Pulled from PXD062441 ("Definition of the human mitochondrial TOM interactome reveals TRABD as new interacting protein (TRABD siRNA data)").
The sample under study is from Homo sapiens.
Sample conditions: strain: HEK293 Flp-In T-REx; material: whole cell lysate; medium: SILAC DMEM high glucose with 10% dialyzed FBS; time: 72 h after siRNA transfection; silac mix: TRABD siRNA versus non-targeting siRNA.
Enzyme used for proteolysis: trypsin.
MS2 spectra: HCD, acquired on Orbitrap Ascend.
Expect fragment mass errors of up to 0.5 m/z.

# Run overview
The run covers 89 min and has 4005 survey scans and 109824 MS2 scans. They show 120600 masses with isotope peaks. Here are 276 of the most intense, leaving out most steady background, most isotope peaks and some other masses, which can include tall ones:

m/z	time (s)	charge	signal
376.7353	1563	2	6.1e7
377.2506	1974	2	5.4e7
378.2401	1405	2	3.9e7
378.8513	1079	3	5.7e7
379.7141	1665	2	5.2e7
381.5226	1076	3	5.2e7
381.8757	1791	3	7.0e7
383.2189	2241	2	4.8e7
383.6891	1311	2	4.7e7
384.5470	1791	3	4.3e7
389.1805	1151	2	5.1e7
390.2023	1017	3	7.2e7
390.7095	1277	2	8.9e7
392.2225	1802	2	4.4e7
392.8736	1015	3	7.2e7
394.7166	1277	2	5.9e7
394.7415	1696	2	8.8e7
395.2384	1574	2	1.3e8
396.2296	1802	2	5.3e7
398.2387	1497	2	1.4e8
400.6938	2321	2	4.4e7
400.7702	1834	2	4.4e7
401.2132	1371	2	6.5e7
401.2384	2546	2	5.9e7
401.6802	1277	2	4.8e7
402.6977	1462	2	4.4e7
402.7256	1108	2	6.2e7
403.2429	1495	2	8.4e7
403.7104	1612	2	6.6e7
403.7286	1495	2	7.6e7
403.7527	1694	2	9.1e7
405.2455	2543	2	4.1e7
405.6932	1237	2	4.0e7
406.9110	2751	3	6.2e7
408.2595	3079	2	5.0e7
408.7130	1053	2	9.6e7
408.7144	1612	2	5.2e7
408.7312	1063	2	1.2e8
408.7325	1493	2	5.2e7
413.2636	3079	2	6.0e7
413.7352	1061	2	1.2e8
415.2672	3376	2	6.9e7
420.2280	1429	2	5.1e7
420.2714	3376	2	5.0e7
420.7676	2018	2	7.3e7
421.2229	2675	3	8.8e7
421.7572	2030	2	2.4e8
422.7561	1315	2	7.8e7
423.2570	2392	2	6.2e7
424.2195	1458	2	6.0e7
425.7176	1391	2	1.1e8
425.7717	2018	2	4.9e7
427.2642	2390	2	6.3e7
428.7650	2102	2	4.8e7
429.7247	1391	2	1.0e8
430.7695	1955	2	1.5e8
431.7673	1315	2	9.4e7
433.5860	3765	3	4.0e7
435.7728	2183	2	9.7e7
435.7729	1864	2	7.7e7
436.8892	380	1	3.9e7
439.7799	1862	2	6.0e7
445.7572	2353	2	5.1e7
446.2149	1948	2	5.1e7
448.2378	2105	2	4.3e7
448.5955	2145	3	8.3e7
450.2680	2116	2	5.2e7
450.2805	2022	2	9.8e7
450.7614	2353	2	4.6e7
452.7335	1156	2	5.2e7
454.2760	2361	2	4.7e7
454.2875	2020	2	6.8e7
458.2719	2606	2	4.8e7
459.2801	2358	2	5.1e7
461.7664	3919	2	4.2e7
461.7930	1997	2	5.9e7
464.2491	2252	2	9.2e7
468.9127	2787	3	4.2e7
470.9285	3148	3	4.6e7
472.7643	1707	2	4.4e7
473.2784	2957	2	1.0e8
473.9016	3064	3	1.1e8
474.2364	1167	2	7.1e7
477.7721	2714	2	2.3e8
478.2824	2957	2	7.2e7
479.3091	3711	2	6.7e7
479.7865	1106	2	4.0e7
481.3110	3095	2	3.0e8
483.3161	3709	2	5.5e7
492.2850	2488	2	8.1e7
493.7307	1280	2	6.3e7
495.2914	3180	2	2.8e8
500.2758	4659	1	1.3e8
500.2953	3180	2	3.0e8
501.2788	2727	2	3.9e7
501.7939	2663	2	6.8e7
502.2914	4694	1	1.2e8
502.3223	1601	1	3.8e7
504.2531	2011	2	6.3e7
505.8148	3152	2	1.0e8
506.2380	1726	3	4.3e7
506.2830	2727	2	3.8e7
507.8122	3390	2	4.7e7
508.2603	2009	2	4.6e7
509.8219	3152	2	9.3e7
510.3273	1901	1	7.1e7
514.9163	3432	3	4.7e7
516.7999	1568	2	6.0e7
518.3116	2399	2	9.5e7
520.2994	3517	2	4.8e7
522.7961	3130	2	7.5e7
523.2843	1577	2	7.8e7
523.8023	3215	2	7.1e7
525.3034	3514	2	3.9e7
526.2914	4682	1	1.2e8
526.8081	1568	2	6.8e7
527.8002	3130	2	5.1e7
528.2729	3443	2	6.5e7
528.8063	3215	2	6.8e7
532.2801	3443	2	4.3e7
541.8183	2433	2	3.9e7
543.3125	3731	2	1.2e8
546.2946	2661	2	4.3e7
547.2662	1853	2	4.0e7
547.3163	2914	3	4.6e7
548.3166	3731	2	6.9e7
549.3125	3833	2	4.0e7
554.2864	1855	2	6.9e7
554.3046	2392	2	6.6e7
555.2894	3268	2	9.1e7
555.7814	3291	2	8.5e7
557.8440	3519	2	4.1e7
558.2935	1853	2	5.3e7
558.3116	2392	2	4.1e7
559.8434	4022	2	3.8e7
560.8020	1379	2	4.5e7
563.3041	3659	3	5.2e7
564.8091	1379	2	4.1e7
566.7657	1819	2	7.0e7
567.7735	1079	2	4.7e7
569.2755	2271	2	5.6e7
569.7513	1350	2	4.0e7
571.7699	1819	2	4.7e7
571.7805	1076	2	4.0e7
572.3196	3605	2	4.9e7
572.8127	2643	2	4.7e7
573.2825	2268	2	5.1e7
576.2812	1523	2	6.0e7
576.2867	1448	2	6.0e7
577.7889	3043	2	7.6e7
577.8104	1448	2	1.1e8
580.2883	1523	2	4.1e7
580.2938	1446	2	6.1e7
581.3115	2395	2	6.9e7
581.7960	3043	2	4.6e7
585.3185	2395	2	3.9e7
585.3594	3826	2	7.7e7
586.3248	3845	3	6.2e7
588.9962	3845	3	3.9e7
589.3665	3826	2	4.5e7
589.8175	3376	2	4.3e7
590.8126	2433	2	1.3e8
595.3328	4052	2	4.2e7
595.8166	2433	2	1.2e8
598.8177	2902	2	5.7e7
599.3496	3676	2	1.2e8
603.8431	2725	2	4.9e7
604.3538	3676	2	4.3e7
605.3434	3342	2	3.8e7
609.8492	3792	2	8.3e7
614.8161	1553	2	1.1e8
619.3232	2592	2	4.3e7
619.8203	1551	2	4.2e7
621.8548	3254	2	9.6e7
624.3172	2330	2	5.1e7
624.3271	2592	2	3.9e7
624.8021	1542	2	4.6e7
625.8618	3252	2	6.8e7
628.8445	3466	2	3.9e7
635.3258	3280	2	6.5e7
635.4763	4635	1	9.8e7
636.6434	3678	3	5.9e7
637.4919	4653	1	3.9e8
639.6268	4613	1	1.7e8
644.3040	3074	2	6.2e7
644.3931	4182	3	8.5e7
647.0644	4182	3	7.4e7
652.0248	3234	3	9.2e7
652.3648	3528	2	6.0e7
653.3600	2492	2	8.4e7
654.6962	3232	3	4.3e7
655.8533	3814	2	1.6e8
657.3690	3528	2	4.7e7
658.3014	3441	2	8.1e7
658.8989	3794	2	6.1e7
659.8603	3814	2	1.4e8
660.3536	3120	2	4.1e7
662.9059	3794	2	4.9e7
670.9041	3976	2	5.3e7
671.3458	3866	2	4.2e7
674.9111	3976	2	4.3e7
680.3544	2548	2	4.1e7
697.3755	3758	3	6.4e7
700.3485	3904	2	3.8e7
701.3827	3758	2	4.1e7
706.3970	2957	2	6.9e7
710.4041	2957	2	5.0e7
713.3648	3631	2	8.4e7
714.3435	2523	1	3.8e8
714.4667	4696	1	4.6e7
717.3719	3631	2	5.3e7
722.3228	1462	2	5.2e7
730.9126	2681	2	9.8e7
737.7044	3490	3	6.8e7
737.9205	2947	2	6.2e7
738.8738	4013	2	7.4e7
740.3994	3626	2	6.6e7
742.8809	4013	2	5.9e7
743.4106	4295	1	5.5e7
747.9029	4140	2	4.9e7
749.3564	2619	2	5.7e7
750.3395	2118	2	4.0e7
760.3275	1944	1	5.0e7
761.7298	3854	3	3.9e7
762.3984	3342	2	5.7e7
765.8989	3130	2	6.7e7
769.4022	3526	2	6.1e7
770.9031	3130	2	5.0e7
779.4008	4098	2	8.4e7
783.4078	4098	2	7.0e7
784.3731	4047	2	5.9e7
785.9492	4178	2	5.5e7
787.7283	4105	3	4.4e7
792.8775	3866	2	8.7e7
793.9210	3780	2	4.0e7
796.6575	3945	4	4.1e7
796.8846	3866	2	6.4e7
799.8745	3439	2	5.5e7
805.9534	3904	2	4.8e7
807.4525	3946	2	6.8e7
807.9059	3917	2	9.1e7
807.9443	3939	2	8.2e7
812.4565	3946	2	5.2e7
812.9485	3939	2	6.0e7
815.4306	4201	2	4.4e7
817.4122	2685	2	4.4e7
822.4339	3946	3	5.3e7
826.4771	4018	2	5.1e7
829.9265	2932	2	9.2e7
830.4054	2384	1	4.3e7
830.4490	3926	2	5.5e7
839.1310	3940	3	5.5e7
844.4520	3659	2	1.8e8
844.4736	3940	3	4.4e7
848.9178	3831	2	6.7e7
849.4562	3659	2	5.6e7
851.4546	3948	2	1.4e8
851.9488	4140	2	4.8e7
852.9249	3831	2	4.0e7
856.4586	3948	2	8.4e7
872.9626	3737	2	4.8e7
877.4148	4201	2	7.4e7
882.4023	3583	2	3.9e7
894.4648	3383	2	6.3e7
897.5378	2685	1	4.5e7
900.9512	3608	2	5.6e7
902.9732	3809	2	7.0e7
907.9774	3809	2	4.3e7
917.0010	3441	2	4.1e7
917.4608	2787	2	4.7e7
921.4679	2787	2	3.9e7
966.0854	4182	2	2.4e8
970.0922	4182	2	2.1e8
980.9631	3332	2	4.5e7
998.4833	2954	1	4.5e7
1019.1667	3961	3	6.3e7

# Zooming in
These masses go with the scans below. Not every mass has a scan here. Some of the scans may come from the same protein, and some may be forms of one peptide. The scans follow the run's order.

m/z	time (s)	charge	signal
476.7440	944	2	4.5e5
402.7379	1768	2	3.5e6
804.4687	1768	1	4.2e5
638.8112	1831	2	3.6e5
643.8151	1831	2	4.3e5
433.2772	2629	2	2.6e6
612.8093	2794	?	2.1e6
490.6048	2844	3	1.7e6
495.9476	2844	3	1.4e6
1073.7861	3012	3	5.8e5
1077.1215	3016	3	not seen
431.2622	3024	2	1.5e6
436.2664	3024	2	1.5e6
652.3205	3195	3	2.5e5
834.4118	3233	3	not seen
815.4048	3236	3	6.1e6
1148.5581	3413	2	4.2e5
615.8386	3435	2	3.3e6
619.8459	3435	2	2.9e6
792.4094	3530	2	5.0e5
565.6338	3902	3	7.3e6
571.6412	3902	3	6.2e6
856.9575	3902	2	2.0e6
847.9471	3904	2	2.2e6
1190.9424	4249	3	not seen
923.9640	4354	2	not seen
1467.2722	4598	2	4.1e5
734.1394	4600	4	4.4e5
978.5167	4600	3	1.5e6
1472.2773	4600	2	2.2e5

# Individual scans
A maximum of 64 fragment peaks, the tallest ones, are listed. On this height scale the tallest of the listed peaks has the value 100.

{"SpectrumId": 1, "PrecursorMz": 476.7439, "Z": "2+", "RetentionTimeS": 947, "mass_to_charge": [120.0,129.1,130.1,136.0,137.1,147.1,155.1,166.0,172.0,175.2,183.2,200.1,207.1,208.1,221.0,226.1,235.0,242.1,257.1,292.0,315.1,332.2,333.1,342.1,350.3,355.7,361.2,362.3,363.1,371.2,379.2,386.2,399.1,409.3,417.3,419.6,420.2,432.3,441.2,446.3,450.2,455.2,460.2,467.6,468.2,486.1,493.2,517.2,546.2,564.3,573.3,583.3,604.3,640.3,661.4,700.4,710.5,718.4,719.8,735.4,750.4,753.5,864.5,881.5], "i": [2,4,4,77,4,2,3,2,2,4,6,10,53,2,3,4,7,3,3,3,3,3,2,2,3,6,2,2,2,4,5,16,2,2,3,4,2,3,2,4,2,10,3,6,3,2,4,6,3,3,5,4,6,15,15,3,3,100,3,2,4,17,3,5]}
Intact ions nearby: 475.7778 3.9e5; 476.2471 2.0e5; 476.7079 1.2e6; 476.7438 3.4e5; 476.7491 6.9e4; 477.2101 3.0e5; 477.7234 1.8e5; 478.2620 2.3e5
Likeliest peptide: AQLGPDESK(+8.01)
Confidence: 0.99
Ions assigned: 155.1 (y1), 172.0 (a2), 183.2 (b2-NH3), 200.1 (b2), 371.2 (y3), 450.2 (b5-NH3), 564.3 (b6-H2O), 583.3 (y5), 640.3 (y6), 735.4 (y7-H2O), 753.5 (y7), 881.5 (y8)

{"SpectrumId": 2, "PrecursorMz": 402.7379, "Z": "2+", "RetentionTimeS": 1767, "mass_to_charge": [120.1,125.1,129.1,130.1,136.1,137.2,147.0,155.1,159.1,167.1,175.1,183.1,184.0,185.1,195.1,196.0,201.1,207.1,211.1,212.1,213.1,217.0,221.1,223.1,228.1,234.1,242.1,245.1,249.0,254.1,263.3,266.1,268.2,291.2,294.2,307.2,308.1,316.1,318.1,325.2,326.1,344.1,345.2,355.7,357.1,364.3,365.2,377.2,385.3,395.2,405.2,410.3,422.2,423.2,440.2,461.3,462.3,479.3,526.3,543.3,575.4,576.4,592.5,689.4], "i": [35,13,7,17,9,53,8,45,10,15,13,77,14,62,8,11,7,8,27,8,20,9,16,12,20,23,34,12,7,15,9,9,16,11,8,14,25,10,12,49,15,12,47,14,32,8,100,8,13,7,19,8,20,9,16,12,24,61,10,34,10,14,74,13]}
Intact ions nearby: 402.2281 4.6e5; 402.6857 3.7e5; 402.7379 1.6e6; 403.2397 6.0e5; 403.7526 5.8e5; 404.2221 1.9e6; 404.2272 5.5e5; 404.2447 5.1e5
Likeliest peptide: DPLNPIK(+8.01)
Confidence: 0.99
Ions assigned: 137.2 (y1-H2O), 155.1 (y1), 185.1 (a2), 195.1 (b2-H2O), 213.1 (b2), 268.2 (y2), 308.1 (b3-H2O), 345.2 (y6 2+), 365.2 (y3), 422.2 (b4-H2O), 440.2 (b4), 462.3 (y4-NH3), 479.3 (y4), 575.4 (y5-NH3), 592.5 (y5), 689.4 (y6)

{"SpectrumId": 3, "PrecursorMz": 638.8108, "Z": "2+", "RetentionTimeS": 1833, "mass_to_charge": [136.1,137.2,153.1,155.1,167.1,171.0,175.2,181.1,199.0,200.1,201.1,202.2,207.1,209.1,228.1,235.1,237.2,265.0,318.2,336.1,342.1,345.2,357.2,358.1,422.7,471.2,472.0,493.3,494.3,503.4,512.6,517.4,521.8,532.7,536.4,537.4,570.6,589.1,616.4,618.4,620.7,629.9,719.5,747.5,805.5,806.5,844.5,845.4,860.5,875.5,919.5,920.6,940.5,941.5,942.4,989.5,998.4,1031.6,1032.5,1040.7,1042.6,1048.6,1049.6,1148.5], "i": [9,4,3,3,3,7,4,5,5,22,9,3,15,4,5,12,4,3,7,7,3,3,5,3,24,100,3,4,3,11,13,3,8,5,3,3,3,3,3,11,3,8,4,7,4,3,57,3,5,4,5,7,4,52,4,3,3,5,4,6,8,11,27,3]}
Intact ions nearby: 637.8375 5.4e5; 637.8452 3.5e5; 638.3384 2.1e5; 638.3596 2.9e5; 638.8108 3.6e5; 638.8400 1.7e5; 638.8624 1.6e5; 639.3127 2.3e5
Likeliest peptide: AYTPPEDLQSR
Confidence: 0.99
Ions assigned: 136.1 (imm Y), 175.2 (y1), 207.1 (a2), 235.1 (b2), 318.2 (b3-H2O), 336.1 (b3), 422.7 (y7 2+), 471.2 (y8 2+), 503.4 (y4), 521.8 (y9 2+), 618.4 (y5), 629.9 (p-H2O 2+), 747.5 (y6), 844.5 (y7), 845.4 (y7 isotope), 941.5 (y8), 942.4 (y8 isotope), 998.4 (b9-NH3), 1042.6 (y9)

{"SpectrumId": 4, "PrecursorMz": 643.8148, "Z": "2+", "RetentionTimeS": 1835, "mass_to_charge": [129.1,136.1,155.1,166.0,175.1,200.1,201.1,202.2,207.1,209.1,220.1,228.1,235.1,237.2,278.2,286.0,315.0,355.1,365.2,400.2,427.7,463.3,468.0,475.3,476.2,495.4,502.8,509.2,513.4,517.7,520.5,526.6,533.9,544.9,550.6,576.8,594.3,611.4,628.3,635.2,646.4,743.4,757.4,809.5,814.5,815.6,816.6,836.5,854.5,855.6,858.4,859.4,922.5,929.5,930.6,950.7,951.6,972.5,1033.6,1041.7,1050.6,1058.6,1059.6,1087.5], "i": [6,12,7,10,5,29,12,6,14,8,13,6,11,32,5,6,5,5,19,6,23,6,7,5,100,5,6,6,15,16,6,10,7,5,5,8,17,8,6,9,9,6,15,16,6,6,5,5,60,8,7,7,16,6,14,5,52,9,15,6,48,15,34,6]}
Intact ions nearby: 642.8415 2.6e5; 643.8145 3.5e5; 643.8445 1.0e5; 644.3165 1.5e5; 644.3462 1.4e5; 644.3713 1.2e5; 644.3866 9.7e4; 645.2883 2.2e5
Relative to scan 3, the neutral mass is about 10.01 Da heavier. The peaks in common include that scan's b2. Shifted by that mass, divided by the ion's charge: that scan's y4 to 513.4, y6 to 757.4, y7 to 854.5, y7 2+ to 427.7, y8 to 951.6.
Likeliest peptide: AYTPPEDLQSR(+10.01)
Confidence: 0.99
Ions assigned: 136.1 (imm Y), 207.1 (a2), 235.1 (b2), 400.2 (y3), 427.7 (y7 2+), 476.2 (y8 2+), 495.4 (y4-H2O), 513.4 (y4), 611.4 (y5-NH3), 635.2 (p-H2O 2+), 757.4 (y6), 836.5 (y7-H2O), 854.5 (y7), 855.6 (y7 isotope), 859.4 (a8), 951.6 (y8)

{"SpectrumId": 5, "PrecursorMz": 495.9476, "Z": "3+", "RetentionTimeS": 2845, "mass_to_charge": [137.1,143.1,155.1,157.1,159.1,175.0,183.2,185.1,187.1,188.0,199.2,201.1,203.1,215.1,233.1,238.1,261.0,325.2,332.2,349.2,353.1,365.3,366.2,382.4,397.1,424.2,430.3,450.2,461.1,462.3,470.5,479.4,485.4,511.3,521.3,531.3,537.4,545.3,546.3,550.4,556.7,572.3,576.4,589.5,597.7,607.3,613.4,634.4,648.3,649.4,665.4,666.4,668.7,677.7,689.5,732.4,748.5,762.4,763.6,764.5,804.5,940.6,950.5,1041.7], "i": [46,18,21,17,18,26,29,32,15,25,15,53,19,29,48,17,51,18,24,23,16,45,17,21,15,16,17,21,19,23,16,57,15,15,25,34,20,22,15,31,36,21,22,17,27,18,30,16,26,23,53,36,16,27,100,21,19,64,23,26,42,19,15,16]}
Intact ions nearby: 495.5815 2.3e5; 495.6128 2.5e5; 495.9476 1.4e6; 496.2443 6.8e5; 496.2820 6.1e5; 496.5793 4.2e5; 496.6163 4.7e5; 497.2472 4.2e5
Compared with scan 2, this peptide measures about 681.36 Da heavier. Recurring here: scan 2's y1, y3, y4 and y6.
Likeliest peptide: MEIATK(+8.01)DPLNPIK(+8.01)
Confidence: 0.99
Ions assigned: 137.1 (y1-H2O), 155.1 (y1), 183.2 (y3 2+), 233.1 (a2), 261.0 (b2), 365.3 (y3), 479.4 (y4), 521.3 (y9 2+), 556.7 (y10 2+), 613.4 (y11 2+), 689.5 (y6), 804.5 (y7), 940.6 (y8), 1041.7 (y9)

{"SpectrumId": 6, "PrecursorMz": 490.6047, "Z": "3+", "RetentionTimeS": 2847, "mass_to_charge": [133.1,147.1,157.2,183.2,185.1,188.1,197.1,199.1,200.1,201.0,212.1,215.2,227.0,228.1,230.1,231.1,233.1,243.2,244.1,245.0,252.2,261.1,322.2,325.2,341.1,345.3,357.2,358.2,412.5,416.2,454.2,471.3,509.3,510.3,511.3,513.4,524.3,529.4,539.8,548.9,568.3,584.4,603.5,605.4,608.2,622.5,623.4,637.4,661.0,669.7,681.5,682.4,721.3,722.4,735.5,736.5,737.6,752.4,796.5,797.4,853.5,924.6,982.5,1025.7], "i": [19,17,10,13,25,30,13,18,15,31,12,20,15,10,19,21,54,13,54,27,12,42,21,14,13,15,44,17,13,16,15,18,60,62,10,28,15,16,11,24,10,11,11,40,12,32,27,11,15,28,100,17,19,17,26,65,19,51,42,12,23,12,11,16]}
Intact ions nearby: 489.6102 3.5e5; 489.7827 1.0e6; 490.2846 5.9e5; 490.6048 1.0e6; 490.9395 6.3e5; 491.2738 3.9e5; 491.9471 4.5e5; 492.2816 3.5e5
Relative to scan 5, this peptide measures about 16.03 Da lighter. The peaks in common include scan 5's b2. Moved by the same mass, divided by the ion's charge: scan 5's y8 to 924.6, y9 to 1025.7, y9 2+ to 513.4, y11 2+ to 605.4.
Likeliest peptide: MEIATKDPLNPIK
Confidence: 0.99
Ions assigned: 147.1 (y1), 233.1 (a2), 243.2 (y2-NH3 or b2-H2O), 261.1 (b2), 357.2 (y3), 471.3 (y4), 513.4 (y9 2+), 584.4 (y5), 605.4 (y11 2+), 681.5 (y6), 682.4 (y6 isotope), 796.5 (y7), 797.4 (y7 isotope), 924.6 (y8), 1025.7 (y9)

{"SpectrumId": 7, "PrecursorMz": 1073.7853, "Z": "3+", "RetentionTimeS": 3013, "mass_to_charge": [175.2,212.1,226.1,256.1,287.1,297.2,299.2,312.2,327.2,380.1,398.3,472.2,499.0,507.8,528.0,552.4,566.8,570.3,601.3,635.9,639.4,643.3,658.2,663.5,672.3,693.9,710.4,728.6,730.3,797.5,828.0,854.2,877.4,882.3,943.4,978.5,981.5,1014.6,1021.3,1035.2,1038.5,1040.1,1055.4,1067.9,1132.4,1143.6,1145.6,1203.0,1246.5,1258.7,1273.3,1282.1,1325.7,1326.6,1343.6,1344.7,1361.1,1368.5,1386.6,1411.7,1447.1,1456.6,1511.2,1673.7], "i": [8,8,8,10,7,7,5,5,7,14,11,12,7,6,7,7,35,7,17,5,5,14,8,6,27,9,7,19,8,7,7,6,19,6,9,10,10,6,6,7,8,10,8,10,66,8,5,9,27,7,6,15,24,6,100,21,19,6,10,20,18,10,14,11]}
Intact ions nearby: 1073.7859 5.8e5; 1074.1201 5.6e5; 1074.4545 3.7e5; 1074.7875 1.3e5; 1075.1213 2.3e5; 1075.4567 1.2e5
Likeliest peptide: TPGAATASASGAAEDGAC(+57.02)GC(+57.02)LPNPGTFEEC(+57.02)HR
Confidence: 0.99
Ions assigned: 175.2 (y1), 256.1 (b3), 299.2 (a4), 312.2 (y2), 327.2 (b4), 398.3 (b5), 472.2 (y3), 507.8 (b13 2+), 552.4 (b7-H2O), 566.8 (y9 2+), 570.3 (b7), 601.3 (y4), 635.9 (y16 3+), 639.4 (b8-H2O), 658.2 (b16 2+), 672.3 (y11 2+), 693.9 (b17 2+), 710.4 (b9-H2O), 730.3 (y5), 797.5 (b10-H2O), 877.4 (y6), 882.3 (b20 2+), 943.4 (b12), 978.5 (y7), 981.5 (y17 2+), 1014.6 (b13), 1067.9 (p-H2O 3+), 1132.4 (y9), 1143.6 (b14), 1203.0 (y22 2+), 1246.5 (y10), 1258.7 (b15), 1282.1 (y24 2+), 1325.7 (y25 2+), 1343.6 (y11), 1344.7 (y11 isotope), 1361.1 (y26 2+), 1368.5 (b17-H2O), 1386.6 (b17), 1411.7 (y27 2+), 1447.1 (y28 2+), 1456.6 (y12), 1511.2 (y30 2+), 1673.7 (y14)

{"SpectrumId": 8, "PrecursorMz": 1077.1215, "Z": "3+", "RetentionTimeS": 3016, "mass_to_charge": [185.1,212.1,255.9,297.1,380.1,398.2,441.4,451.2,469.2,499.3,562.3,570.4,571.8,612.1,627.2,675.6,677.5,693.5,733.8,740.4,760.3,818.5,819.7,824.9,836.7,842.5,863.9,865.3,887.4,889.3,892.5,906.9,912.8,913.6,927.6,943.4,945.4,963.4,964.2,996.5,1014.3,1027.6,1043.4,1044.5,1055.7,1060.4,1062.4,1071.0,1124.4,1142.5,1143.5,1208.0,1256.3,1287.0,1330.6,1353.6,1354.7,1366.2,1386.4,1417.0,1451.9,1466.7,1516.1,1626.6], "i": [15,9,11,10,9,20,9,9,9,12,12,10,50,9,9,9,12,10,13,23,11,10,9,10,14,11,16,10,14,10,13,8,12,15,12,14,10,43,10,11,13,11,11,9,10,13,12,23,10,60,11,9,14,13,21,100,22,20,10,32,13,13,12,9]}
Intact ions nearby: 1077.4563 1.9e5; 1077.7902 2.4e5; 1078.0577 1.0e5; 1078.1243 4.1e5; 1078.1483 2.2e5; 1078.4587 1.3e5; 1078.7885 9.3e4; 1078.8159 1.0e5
Compared with scan 7, this peptide measures about 10.01 Da heavier. The peaks in common include that scan's b5, b7 and b12. Moved by the same mass, divided by the ion's charge: scan 7's y1 to 185.1, y5 to 740.4, y6 to 887.4, y9 to 1142.5, y9 2+ to 571.8.
Likeliest peptide: TPGAATASASGAAEDGAC(+57.02)GC(+57.02)LPNPGTFEEC(+57.02)HR(+10.01)
Confidence: 0.99
Ions assigned: 185.1 (y1), 380.1 (b5-H2O), 398.2 (b5), 499.3 (b6), 570.4 (b7), 571.8 (y9 2+), 677.5 (y11 2+), 740.4 (y5), 842.5 (y14 2+), 887.4 (y6), 943.4 (b12), 996.5 (b13-H2O), 1142.5 (y9), 1208.0 (y22 2+), 1287.0 (y24 2+), 1330.6 (y25 2+), 1353.6 (y11), 1354.7 (y11 isotope), 1366.2 (y26 2+), 1417.0 (y27 2+), 1466.7 (y12), 1516.1 (y30 2+), 1626.6 (y13)

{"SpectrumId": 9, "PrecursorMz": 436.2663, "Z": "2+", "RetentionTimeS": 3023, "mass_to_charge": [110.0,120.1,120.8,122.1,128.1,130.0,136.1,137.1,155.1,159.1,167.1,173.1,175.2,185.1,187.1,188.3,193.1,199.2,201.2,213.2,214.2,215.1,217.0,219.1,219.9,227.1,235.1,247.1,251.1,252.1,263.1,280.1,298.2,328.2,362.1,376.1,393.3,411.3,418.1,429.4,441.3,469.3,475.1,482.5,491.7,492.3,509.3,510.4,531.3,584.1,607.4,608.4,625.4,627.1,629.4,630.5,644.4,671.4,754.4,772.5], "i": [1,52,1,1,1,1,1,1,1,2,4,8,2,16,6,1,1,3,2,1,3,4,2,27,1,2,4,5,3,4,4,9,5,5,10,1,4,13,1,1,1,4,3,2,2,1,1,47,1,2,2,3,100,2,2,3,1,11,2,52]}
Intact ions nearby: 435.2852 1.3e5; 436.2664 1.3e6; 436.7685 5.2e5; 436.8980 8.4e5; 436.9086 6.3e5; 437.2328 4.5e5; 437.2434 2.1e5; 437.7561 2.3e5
Likeliest peptide: VFDVIIR(+10.01)
Confidence: 0.99
Ions assigned: 120.1 (imm F), 167.1 (y1-H2O), 185.1 (y1), 219.1 (a2), 247.1 (b2), 280.1 (y2-H2O), 298.2 (y2), 362.1 (b3), 393.3 (y3-H2O), 411.3 (y3), 510.4 (y4), 607.4 (y5-H2O), 608.4 (y5-NH3), 625.4 (y5), 772.5 (y6)

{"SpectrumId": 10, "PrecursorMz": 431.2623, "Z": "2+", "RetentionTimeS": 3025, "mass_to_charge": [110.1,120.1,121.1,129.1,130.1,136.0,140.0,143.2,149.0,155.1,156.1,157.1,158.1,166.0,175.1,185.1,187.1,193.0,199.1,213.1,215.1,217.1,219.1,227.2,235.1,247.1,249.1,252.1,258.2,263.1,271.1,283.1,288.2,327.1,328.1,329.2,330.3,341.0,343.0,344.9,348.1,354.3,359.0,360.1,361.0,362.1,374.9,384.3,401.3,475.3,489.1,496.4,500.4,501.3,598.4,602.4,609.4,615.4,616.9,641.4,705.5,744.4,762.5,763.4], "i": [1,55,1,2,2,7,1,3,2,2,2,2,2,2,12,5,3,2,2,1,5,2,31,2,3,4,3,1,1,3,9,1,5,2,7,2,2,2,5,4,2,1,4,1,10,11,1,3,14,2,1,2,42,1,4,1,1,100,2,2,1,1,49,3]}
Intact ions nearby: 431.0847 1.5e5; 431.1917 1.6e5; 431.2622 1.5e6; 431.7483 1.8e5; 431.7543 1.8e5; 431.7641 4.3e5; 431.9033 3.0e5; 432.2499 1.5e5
Against scan 9, the neutral mass is about 10.01 Da lighter. Recurring here: that scan's b2 and b3. Shifted by that mass: that scan's y1 to 175.1, y2 to 288.2, y3 to 401.3, y4 to 500.4, y5 to 615.4.
Likeliest peptide: VFDVIIR
Confidence: 0.99
Ions assigned: 120.1 (imm F), 158.1 (y1-NH3), 175.1 (y1), 219.1 (a2), 247.1 (b2), 271.1 (y2-NH3), 288.2 (y2), 362.1 (b3), 384.3 (y3-NH3), 401.3 (y3), 500.4 (y4), 501.3 (y4 isotope), 598.4 (y5-NH3), 615.4 (y5), 762.5 (y6), 763.4 (y6 isotope)

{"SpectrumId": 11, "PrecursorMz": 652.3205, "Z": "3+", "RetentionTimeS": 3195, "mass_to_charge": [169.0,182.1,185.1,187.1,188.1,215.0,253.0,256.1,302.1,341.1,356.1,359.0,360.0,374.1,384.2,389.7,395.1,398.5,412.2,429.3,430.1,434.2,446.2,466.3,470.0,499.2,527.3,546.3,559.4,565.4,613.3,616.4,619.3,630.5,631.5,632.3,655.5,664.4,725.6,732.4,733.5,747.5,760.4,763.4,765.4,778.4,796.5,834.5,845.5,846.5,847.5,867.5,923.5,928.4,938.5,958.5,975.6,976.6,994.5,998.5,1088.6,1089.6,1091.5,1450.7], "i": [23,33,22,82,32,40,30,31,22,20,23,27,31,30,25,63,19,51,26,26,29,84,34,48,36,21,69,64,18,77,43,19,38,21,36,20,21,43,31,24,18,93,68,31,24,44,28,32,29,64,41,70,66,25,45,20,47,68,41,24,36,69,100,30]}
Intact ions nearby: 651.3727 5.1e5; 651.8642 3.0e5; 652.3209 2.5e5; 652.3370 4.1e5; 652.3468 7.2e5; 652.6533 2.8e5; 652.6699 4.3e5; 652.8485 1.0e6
Likeliest peptide: VPDGK(+8.01)PENEFAFNAEFK(+8.01)
Confidence: 0.65
Ions assigned: 169.0 (a2), 185.1 (b4 2+), 253.0 (b5 2+), 302.1 (y2), 341.1 (a4), 613.3 (y10 2+), 616.4 (y5), 619.3 (y16 3+), 763.4 (y6), 834.5 (y7), 845.5 (b8), 928.4 (y16 2+), 1450.7 (y12)

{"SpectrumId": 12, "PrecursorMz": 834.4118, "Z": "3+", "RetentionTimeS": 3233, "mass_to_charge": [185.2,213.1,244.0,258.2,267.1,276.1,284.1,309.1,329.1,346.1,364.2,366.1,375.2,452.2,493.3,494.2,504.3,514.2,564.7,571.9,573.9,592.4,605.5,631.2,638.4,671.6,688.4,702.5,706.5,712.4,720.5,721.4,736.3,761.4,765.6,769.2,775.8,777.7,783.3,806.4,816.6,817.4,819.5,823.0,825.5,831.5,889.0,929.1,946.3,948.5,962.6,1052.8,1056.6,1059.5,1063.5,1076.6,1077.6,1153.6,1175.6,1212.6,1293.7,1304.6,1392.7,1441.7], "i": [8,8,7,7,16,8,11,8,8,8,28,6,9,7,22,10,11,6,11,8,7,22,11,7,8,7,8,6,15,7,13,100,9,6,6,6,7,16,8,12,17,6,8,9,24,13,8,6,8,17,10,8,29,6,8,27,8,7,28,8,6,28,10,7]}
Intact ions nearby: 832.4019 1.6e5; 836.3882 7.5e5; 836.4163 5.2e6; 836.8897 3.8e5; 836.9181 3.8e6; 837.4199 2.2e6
Likeliest peptide: VIAINVDDPD(+57.02)AANYNDINDVKR
Confidence: 0.10
Competing matches: VIAINVDDPDAANYNDIND(+57.02)VKR (0.10); VIAINVDDPDAANYNDINDVK(+57.02)R (0.10)
The fragments leave the site open.
Ions assigned, taking the likeliest candidate: 185.2 (a2), 213.1 (b2), 284.1 (b3), 493.3 (b5-H2O), 494.2 (b5-H2O isotope), 592.4 (b6-H2O), 631.2 (y5), 702.5 (y18 3+), 831.5 (y14 2+), 889.0 (y15 2+), 946.3 (y16 2+), 1304.6 (y11-NH3), 1392.7 (y12)

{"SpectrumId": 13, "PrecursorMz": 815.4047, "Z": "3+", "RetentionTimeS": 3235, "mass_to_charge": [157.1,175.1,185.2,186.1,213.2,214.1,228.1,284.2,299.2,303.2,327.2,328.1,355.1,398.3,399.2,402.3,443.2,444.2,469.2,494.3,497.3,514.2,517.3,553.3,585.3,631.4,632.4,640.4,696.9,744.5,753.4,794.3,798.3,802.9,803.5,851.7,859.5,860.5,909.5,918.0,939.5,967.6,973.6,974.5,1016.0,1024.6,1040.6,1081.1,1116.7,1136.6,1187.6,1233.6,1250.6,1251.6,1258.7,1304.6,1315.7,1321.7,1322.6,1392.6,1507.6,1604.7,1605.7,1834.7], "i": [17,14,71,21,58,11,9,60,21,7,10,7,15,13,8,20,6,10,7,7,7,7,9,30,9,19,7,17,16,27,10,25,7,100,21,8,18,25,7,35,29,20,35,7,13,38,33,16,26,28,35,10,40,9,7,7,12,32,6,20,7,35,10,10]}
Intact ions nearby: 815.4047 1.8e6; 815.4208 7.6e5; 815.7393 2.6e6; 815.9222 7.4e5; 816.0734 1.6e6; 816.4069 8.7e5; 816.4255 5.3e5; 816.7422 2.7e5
Likeliest peptide: VIAINVDDPDAANYNDINDVKR
Confidence: 0.99
Ions assigned: 157.1 (y1-H2O), 175.1 (y1), 185.2 (a2), 213.2 (b2), 284.2 (b3), 303.2 (y2), 402.3 (y3), 469.2 (b9 2+), 494.3 (b5-NH3), 517.3 (y4), 553.3 (b11-H2O 2+), 631.4 (y5), 632.4 (y5 isotope), 696.9 (y12 2+), 744.5 (y6), 802.9 (y14 2+), 859.5 (y7), 860.5 (y15 2+), 918.0 (y16 2+), 967.6 (y17 2+), 973.6 (y8), 974.5 (y8 isotope), 1016.0 (y18-NH3 2+ or y18-H2O 2+), 1024.6 (y18 2+), 1081.1 (y19 2+), 1116.7 (y20 2+), 1136.6 (y9), 1233.6 (y10-NH3), 1250.6 (y10), 1251.6 (y10 isotope), 1304.6 (y11-NH3), 1321.7 (y11), 1322.6 (y11 isotope), 1392.6 (y12), 1507.6 (y13), 1604.7 (y14), 1605.7 (y14 isotope), 1834.7 (y16)

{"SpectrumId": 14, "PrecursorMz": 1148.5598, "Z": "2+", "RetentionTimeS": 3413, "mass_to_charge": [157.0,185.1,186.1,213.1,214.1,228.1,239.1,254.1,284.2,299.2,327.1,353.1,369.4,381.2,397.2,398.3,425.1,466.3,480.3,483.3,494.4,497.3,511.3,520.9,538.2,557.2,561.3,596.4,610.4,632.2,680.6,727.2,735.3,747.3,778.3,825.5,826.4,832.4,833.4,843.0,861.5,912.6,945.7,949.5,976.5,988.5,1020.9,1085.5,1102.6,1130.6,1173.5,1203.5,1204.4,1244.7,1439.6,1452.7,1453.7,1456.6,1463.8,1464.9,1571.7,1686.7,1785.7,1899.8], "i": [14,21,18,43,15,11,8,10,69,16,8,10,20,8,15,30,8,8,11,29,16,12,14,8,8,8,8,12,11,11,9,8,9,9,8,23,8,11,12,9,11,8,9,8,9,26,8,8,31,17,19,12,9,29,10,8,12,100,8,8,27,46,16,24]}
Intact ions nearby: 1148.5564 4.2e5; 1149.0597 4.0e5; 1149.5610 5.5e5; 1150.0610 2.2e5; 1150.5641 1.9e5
Relative to scan 13, the neutral mass is about 148.09 Da lighter. Shared peaks include that scan's b2 and b3. Shifted by that mass: scan 13's y3 to 254.1 (y2 here), y5 to 483.3 (y4 here), y6 to 596.4 (y5 here), y8 to 825.5 (y7 here), y9 to 988.5 (y8 here).
Likeliest peptide: VIAINVDDPDAANYNDINDVK(+8.01)
Confidence: 0.99
Ions assigned: 185.1 (a2), 213.1 (b2), 254.1 (y2), 284.2 (b3), 369.4 (a4 or y3), 397.2 (b4), 466.3 (y4-NH3), 483.3 (y4), 494.4 (b5-NH3), 511.3 (b5), 596.4 (y5), 610.4 (b6), 680.6 (y12 2+), 825.5 (y7), 826.4 (y7 isotope), 988.5 (y8), 1085.5 (y9-NH3), 1102.6 (y9), 1173.5 (y10), 1244.7 (y11), 1439.6 (y13-NH3), 1453.7 (b14-H2O), 1456.6 (y13), 1571.7 (y14), 1686.7 (y15), 1785.7 (y16), 1899.8 (y17)

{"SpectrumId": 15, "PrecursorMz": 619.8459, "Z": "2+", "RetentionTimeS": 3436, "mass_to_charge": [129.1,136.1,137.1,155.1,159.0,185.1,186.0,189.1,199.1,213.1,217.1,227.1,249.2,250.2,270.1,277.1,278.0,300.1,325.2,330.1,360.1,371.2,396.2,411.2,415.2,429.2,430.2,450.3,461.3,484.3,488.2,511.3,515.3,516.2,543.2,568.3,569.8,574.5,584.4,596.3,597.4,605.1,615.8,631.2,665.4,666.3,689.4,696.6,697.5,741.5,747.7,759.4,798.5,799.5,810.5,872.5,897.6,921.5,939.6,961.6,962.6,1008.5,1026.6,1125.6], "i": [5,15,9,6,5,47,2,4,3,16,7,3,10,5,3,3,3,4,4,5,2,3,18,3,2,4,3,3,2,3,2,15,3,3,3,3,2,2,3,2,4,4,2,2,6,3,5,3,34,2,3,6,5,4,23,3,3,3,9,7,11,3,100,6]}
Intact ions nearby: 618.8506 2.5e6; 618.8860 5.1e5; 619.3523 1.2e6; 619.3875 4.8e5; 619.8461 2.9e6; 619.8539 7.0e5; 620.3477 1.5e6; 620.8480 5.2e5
Likeliest peptide: LVSELWDAGIK(+8.01)
Confidence: 0.99
Ions assigned: 155.1 (y1), 159.0 (imm W), 185.1 (a2), 213.1 (b2), 325.2 (y3), 396.2 (y4), 411.2 (b4-H2O), 429.2 (b4), 511.3 (y5), 697.5 (y6), 810.5 (y7), 921.5 (y8-H2O), 939.6 (y8), 1008.5 (y9-H2O), 1026.6 (y9), 1125.6 (y10)

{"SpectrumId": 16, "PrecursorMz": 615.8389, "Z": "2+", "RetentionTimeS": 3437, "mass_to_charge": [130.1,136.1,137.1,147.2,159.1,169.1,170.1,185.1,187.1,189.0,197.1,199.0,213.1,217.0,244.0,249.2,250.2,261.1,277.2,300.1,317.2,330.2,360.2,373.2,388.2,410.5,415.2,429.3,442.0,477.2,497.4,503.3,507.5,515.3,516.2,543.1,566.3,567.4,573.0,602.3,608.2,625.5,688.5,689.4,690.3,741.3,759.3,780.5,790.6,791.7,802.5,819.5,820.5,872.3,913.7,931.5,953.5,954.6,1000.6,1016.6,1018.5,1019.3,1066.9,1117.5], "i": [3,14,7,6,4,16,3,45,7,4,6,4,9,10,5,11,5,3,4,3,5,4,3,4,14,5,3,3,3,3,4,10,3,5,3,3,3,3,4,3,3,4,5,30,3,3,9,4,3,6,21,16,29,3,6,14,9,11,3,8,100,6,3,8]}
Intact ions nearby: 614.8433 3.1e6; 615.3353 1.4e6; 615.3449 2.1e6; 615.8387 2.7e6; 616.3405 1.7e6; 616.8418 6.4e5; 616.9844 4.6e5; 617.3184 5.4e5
Against scan 15, this peptide measures about 8.01 Da lighter. Recurring here: scan 15's b2 and b4. Shifted by that mass: that scan's y1 to 147.2, y3 to 317.2, y4 to 388.2, y5 to 503.3, y6 to 689.4.
Likeliest peptide: LVSELWDAGIK
Confidence: 0.99
Ions assigned: 130.1 (y1-NH3), 147.2 (y1), 159.1 (imm W), 185.1 (a2), 213.1 (b2), 317.2 (y3), 388.2 (y4), 429.3 (b4), 503.3 (y5), 689.4 (y6), 690.3 (y6 isotope), 802.5 (y7), 931.5 (y8), 953.5 (b9-H2O), 1000.6 (y9-H2O), 1018.5 (y9), 1019.3 (y9 isotope)

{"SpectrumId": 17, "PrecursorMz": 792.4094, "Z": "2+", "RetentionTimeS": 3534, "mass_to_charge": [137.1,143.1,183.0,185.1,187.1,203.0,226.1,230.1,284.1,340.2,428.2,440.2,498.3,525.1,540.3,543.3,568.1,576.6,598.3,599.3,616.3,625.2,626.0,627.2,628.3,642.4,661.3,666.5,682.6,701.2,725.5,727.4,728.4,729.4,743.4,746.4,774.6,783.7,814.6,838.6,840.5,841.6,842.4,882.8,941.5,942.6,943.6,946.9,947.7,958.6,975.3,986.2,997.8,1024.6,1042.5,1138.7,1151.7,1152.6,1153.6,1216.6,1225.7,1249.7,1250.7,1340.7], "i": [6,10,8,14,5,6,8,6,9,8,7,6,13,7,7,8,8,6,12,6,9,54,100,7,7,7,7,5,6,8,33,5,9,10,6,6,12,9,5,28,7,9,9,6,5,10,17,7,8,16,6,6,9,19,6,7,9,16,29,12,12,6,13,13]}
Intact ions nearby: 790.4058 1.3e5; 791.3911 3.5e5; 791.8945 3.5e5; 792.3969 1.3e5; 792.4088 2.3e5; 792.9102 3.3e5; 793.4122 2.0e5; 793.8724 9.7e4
Likeliest peptide: GSVDSNWIVGATLEK(+8.01)
Confidence: 0.99
Ions assigned: 137.1 (y1-H2O), 226.1 (b3-H2O), 284.1 (y2), 428.2 (b5-H2O), 498.3 (y4), 543.3 (b6-NH3), 626.0 (y6), 725.5 (y7), 728.4 (b7-H2O), 746.4 (b7), 783.7 (p-H2O 2+), 838.6 (y8), 842.4 (b8-NH3), 941.5 (b9-NH3), 958.6 (b9), 1024.6 (y9), 1138.7 (y10), 1225.7 (y11), 1340.7 (y12)

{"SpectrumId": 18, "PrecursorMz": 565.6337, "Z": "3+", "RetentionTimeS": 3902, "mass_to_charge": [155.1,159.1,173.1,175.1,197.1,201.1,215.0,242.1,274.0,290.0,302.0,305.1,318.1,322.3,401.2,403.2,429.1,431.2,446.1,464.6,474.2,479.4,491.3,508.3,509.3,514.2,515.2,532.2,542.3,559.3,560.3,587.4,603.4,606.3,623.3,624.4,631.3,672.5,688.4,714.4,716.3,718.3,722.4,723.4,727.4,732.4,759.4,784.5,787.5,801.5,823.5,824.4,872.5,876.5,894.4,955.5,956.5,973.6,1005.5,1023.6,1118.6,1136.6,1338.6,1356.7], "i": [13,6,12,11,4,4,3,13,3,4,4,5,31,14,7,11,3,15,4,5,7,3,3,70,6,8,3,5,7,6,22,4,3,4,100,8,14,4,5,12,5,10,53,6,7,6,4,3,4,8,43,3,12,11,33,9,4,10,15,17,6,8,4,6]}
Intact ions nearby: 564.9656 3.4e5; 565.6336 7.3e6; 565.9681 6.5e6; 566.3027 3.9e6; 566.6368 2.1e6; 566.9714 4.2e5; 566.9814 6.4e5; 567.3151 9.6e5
Likeliest peptide: LKPGYLEATVDWFR
Confidence: 0.99
Ions assigned: 159.1 (imm W), 175.1 (y1), 242.1 (b2), 305.1 (y2-NH3), 322.3 (y2), 401.2 (b7 2+), 491.3 (y3-NH3), 508.3 (y3), 509.3 (y3 isotope), 542.3 (b5-NH3), 559.3 (b5), 606.3 (y4-NH3), 623.3 (y4), 624.4 (y4 isotope), 672.5 (b6), 718.3 (y12-H2O 2+), 722.4 (y5), 723.4 (y5 isotope), 727.4 (y12 2+), 784.5 (b7-NH3), 801.5 (b7), 823.5 (y6), 824.4 (y6 isotope), 872.5 (b8), 876.5 (y7-H2O), 894.4 (y7), 955.5 (b9-H2O), 973.6 (b9), 1005.5 (y8-H2O), 1023.6 (y8), 1118.6 (y9-H2O), 1136.6 (y9), 1356.7 (y11)

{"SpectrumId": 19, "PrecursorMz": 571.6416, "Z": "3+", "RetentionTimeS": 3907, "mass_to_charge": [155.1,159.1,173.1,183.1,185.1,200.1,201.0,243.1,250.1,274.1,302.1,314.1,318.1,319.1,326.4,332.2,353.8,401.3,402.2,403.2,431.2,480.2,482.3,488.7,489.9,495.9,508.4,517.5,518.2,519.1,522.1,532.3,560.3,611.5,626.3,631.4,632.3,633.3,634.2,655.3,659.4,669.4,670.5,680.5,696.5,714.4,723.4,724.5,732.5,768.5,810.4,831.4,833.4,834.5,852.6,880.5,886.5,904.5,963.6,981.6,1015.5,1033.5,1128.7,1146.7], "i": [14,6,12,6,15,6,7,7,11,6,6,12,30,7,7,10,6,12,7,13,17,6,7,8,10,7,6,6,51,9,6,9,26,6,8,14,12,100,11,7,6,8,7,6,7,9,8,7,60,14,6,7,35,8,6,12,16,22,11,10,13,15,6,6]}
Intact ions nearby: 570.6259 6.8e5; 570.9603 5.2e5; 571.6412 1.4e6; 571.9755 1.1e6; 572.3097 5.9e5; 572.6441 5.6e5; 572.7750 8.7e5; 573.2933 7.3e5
Likeliest peptide: LK(+8.01)PGYLEATVDWFR(+10.01)
Confidence: 0.99
Ions assigned: 159.1 (imm W), 185.1 (y1), 250.1 (b2), 314.1 (y2-H2O), 332.2 (y2), 482.3 (b9-H2O 2+), 508.4 (y8-H2O 2+), 517.5 (y8 2+), 518.2 (y3), 519.1 (y3 isotope), 633.3 (y4), 634.2 (y4 isotope), 655.3 (y10 2+), 680.5 (b6), 714.4 (y5-H2O), 723.4 (y12-H2O 2+), 732.5 (y5 or y12 2+), 833.4 (y6), 834.5 (y6 isotope), 880.5 (b8), 886.5 (y7-H2O), 904.5 (y7), 963.6 (b9-H2O), 981.6 (b9), 1015.5 (y8-H2O), 1033.5 (y8), 1146.7 (y9)

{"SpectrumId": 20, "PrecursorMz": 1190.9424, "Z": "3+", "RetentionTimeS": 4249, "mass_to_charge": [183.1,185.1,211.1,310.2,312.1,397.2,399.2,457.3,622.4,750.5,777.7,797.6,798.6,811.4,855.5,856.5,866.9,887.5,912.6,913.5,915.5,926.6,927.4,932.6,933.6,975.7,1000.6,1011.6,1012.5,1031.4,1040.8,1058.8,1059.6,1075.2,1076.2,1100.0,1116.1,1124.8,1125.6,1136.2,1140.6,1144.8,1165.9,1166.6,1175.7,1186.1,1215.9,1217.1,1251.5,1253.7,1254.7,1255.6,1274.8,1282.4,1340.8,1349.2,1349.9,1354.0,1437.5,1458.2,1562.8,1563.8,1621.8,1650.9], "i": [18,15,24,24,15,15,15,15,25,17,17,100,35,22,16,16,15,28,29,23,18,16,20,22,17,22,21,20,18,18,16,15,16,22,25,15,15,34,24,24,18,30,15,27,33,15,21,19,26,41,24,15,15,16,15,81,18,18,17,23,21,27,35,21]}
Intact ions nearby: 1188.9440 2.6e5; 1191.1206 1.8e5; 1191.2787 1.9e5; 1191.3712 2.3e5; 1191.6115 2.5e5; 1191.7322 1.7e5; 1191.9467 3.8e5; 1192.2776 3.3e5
Likeliest peptide: QLSPTEAFPVLVGDMDNSGSLNAQVIHQLGPGLR(+10.01)
Confidence: 0.90
Ions assigned: 185.1 (y1), 312.1 (b3-NH3 or y6 2+), 622.4 (y6), 750.5 (y7), 887.5 (y8), 1000.6 (y9), 1136.2 (y22-H2O 2+), 1144.8 (y22 2+), 1166.6 (b11-NH3), 1251.5 (y24 2+), 1349.2 (y26 2+), 1458.2 (y28 2+), 1621.8 (y31 2+)

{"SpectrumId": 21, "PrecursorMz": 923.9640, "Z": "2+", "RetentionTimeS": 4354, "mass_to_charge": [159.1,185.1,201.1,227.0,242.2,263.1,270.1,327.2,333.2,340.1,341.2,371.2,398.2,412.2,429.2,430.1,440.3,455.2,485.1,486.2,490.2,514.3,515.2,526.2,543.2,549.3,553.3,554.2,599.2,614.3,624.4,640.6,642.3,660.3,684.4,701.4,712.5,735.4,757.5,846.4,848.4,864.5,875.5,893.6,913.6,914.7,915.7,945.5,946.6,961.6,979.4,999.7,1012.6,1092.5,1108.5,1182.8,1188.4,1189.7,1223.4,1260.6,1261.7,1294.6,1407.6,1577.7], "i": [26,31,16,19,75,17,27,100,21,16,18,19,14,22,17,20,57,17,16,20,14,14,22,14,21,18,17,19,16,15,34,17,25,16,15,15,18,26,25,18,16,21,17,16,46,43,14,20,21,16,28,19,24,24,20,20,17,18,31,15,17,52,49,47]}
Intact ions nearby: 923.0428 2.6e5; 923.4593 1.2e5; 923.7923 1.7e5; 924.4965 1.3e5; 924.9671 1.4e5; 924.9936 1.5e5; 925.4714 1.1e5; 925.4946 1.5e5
Likeliest peptide: (+57.02)-VLGILAMIDEGETDWK
Confidence: 0.70
Ions assigned: 159.1 (imm W), 242.2 (a2), 270.1 (b2), 327.2 (b3), 333.2 (y2), 412.2 (a4), 440.3 (b4), 490.2 (y8 2+), 549.3 (y4), 553.3 (b5), 624.4 (b6), 660.3 (y5-H2O), 735.4 (y6), 846.4 (y7-H2O or y15 2+), 864.5 (y7), 979.4 (y8), 1092.5 (y9), 1223.4 (y10), 1294.6 (y11), 1407.6 (y12), 1577.7 (y14)

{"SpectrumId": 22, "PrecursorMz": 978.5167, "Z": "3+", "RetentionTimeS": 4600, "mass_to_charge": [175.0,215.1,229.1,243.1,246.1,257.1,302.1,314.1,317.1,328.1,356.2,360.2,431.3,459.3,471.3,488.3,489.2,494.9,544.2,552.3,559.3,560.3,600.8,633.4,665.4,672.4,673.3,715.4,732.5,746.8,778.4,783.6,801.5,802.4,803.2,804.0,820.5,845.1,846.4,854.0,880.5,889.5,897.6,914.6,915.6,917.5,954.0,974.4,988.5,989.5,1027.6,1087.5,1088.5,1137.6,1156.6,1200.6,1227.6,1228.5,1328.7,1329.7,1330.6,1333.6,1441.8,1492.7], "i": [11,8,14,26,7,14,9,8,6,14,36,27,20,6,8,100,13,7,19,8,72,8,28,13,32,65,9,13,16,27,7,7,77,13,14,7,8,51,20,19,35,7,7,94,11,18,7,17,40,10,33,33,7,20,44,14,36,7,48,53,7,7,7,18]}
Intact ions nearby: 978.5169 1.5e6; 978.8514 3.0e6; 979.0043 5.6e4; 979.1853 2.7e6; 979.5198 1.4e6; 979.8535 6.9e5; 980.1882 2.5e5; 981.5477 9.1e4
Likeliest peptide: VGAGAPVYMAAVLEYLTAEILELAGNAAR
Confidence: 0.99
Ions assigned: 175.0 (y1), 229.1 (y2-NH3), 246.1 (y2), 257.1 (a4), 317.1 (y3), 356.2 (b5), 431.3 (y4), 459.3 (b10 2+), 471.3 (y5-NH3), 488.3 (y5), 489.2 (y5 isotope), 494.9 (b11 2+), 552.3 (b7), 559.3 (y6), 560.3 (y6 isotope), 600.8 (b13 2+), 665.4 (b14 2+), 672.4 (y7), 673.3 (y7 isotope), 715.4 (b8), 746.8 (b15 2+), 801.5 (y8), 802.4 (y8 isotope), 803.2 (y15 2+ or b16 2+), 845.1 (b17-H2O 2+), 854.0 (b17 2+), 880.5 (b18-H2O 2+), 897.6 (y9-NH3), 914.6 (y9), 915.6 (y9 isotope), 917.5 (b10), 954.0 (b19 2+), 988.5 (b11), 989.5 (b11 isotope), 1027.6 (y10), 1087.5 (b12), 1088.5 (b12 isotope), 1156.6 (y11), 1200.6 (b13), 1227.6 (y12), 1228.5 (y12 isotope), 1328.7 (y13), 1329.7 (b14), 1330.6 (b14 isotope), 1441.8 (y14), 1492.7 (b15)

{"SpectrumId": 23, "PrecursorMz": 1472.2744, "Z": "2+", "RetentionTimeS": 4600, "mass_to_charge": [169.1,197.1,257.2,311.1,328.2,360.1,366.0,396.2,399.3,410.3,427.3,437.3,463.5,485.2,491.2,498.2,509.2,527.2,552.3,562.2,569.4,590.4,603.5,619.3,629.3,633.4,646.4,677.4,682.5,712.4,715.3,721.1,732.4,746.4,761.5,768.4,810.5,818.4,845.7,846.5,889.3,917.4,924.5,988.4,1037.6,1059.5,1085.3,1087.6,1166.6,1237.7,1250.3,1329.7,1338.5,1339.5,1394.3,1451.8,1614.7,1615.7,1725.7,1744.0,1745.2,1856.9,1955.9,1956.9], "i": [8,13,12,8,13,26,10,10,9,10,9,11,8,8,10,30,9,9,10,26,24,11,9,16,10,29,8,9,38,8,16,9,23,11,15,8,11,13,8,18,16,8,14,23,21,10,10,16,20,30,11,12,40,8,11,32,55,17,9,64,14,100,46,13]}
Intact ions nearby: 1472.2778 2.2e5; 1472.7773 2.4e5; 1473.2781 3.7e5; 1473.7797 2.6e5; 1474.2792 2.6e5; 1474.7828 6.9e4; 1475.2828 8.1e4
Against scan 22, this peptide measures about 10.01 Da heavier. Recurring here: that scan's b7, b8, b10, b11, b12 and b14. Moved by the same mass: that scan's y5 to 498.2, y6 to 569.4, y7 to 682.5, y9 to 924.5, y10 to 1037.6.
Likeliest peptide: VGAGAPVYMAAVLEYLTAEILELAGNAAR(+10.01)
Confidence: 0.99
Ions assigned: 257.2 (a4), 328.2 (a5), 498.2 (y5), 552.3 (b7), 569.4 (y6), 682.5 (y7), 715.3 (b8), 818.4 (a9), 846.5 (b9), 917.4 (b10), 924.5 (y9), 988.4 (b11), 1037.6 (y10), 1059.5 (a12), 1087.6 (b12), 1166.6 (y11), 1237.7 (y12), 1329.7 (b14), 1338.5 (y13), 1339.5 (y13 isotope), 1394.3 (y27 2+), 1451.8 (y14), 1614.7 (y15), 1615.7 (y15 isotope), 1744.0 (y16), 1745.2 (y16 isotope), 1856.9 (y17), 1955.9 (y18), 1956.9 (y18 isotope)

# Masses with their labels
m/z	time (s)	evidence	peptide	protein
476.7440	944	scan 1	AQLGPDESK(+8.01)	HARS1
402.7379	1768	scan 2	DPLNPIK(+8.01)	PPA1
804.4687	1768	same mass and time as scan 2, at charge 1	DPLNPIK(+8.01)	PPA1
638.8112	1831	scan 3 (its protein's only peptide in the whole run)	AYTPPEDLQSR	MRPL50 (rests on one peptide)
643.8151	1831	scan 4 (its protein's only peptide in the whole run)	AYTPPEDLQSR(+10.01)	MRPL50 (rests on one peptide)
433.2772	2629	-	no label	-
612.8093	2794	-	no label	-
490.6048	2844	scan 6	MEIATKDPLNPIK	PPA1
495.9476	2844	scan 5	MEIATK(+8.01)DPLNPIK(+8.01)	PPA1
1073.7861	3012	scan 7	TPGAATASASGAAEDGAC(+57.02)GC(+57.02)LPNPGTFEEC(+57.02)HR	TOMM40
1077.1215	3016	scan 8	TPGAATASASGAAEDGAC(+57.02)GC(+57.02)LPNPGTFEEC(+57.02)HR(+10.01)	TOMM40
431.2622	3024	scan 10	VFDVIIR	HARS1
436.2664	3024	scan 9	VFDVIIR(+10.01)	HARS1
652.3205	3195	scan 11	VPDGK(+8.01)PENEFAFNAEFK(+8.01) (uncertain)	PPA1, if the peptide is right
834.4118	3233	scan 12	VIAINVDDPD(+57.02)AANYNDINDVKR (only a guess)	PPA1, if the peptide is right
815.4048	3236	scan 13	VIAINVDDPDAANYNDINDVKR	PPA1
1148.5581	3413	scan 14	VIAINVDDPDAANYNDINDVK(+8.01)	PPA1
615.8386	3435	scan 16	LVSELWDAGIK	HARS1
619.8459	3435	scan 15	LVSELWDAGIK(+8.01)	HARS1
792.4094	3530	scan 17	GSVDSNWIVGATLEK(+8.01)	TOMM40
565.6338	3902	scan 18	LKPGYLEATVDWFR	PPA1
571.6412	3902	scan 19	LK(+8.01)PGYLEATVDWFR(+10.01)	PPA1
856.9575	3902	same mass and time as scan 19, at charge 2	LK(+8.01)PGYLEATVDWFR(+10.01)	PPA1
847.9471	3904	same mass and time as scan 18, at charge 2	LKPGYLEATVDWFR	PPA1
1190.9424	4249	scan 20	QLSPTEAFPVLVGDMDNSGSLNAQVIHQLGPGLR(+10.01)	TOMM40
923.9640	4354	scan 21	(+57.02)-VLGILAMIDEGETDWK (uncertain)	PPA1, if the peptide is right
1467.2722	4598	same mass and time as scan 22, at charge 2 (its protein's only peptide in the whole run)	VGAGAPVYMAAVLEYLTAEILELAGNAAR	H2AC18 (or a close relative) (rests on one peptide)
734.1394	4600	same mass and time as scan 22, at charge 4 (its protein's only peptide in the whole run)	VGAGAPVYMAAVLEYLTAEILELAGNAAR	H2AC18 (or a close relative) (rests on one peptide)
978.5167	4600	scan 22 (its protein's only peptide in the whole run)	VGAGAPVYMAAVLEYLTAEILELAGNAAR	H2AC18 (or a close relative) (rests on one peptide)
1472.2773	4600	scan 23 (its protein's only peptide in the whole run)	VGAGAPVYMAAVLEYLTAEILELAGNAAR(+10.01)	H2AC18 (or a close relative) (rests on one peptide)

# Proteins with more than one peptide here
- Scans 1, 9, 10, 15 and 16: 3 peptides of Histidine--tRNA ligase, cytoplasmic (HARS1, P12081). These scans cover residues 43-51, 76-82 and 427-437 of its 509 residues.
- Scans 2, 5, 6, 13, 14, 18 and 19: 5 peptides of Inorganic pyrophosphatase (PPA1, Q15181). These scans cover residues 58-70 and 156-191 of its 289 residues. Scans 11, 12 and 21 may belong here too.
- Scans 7, 8, 17 and 20: 3 peptides of Mitochondrial import receptor subunit TOM40 homolog (TOMM40, O96008). These scans cover residues 57-88, 140-173 and 316-330 of its 361 residues.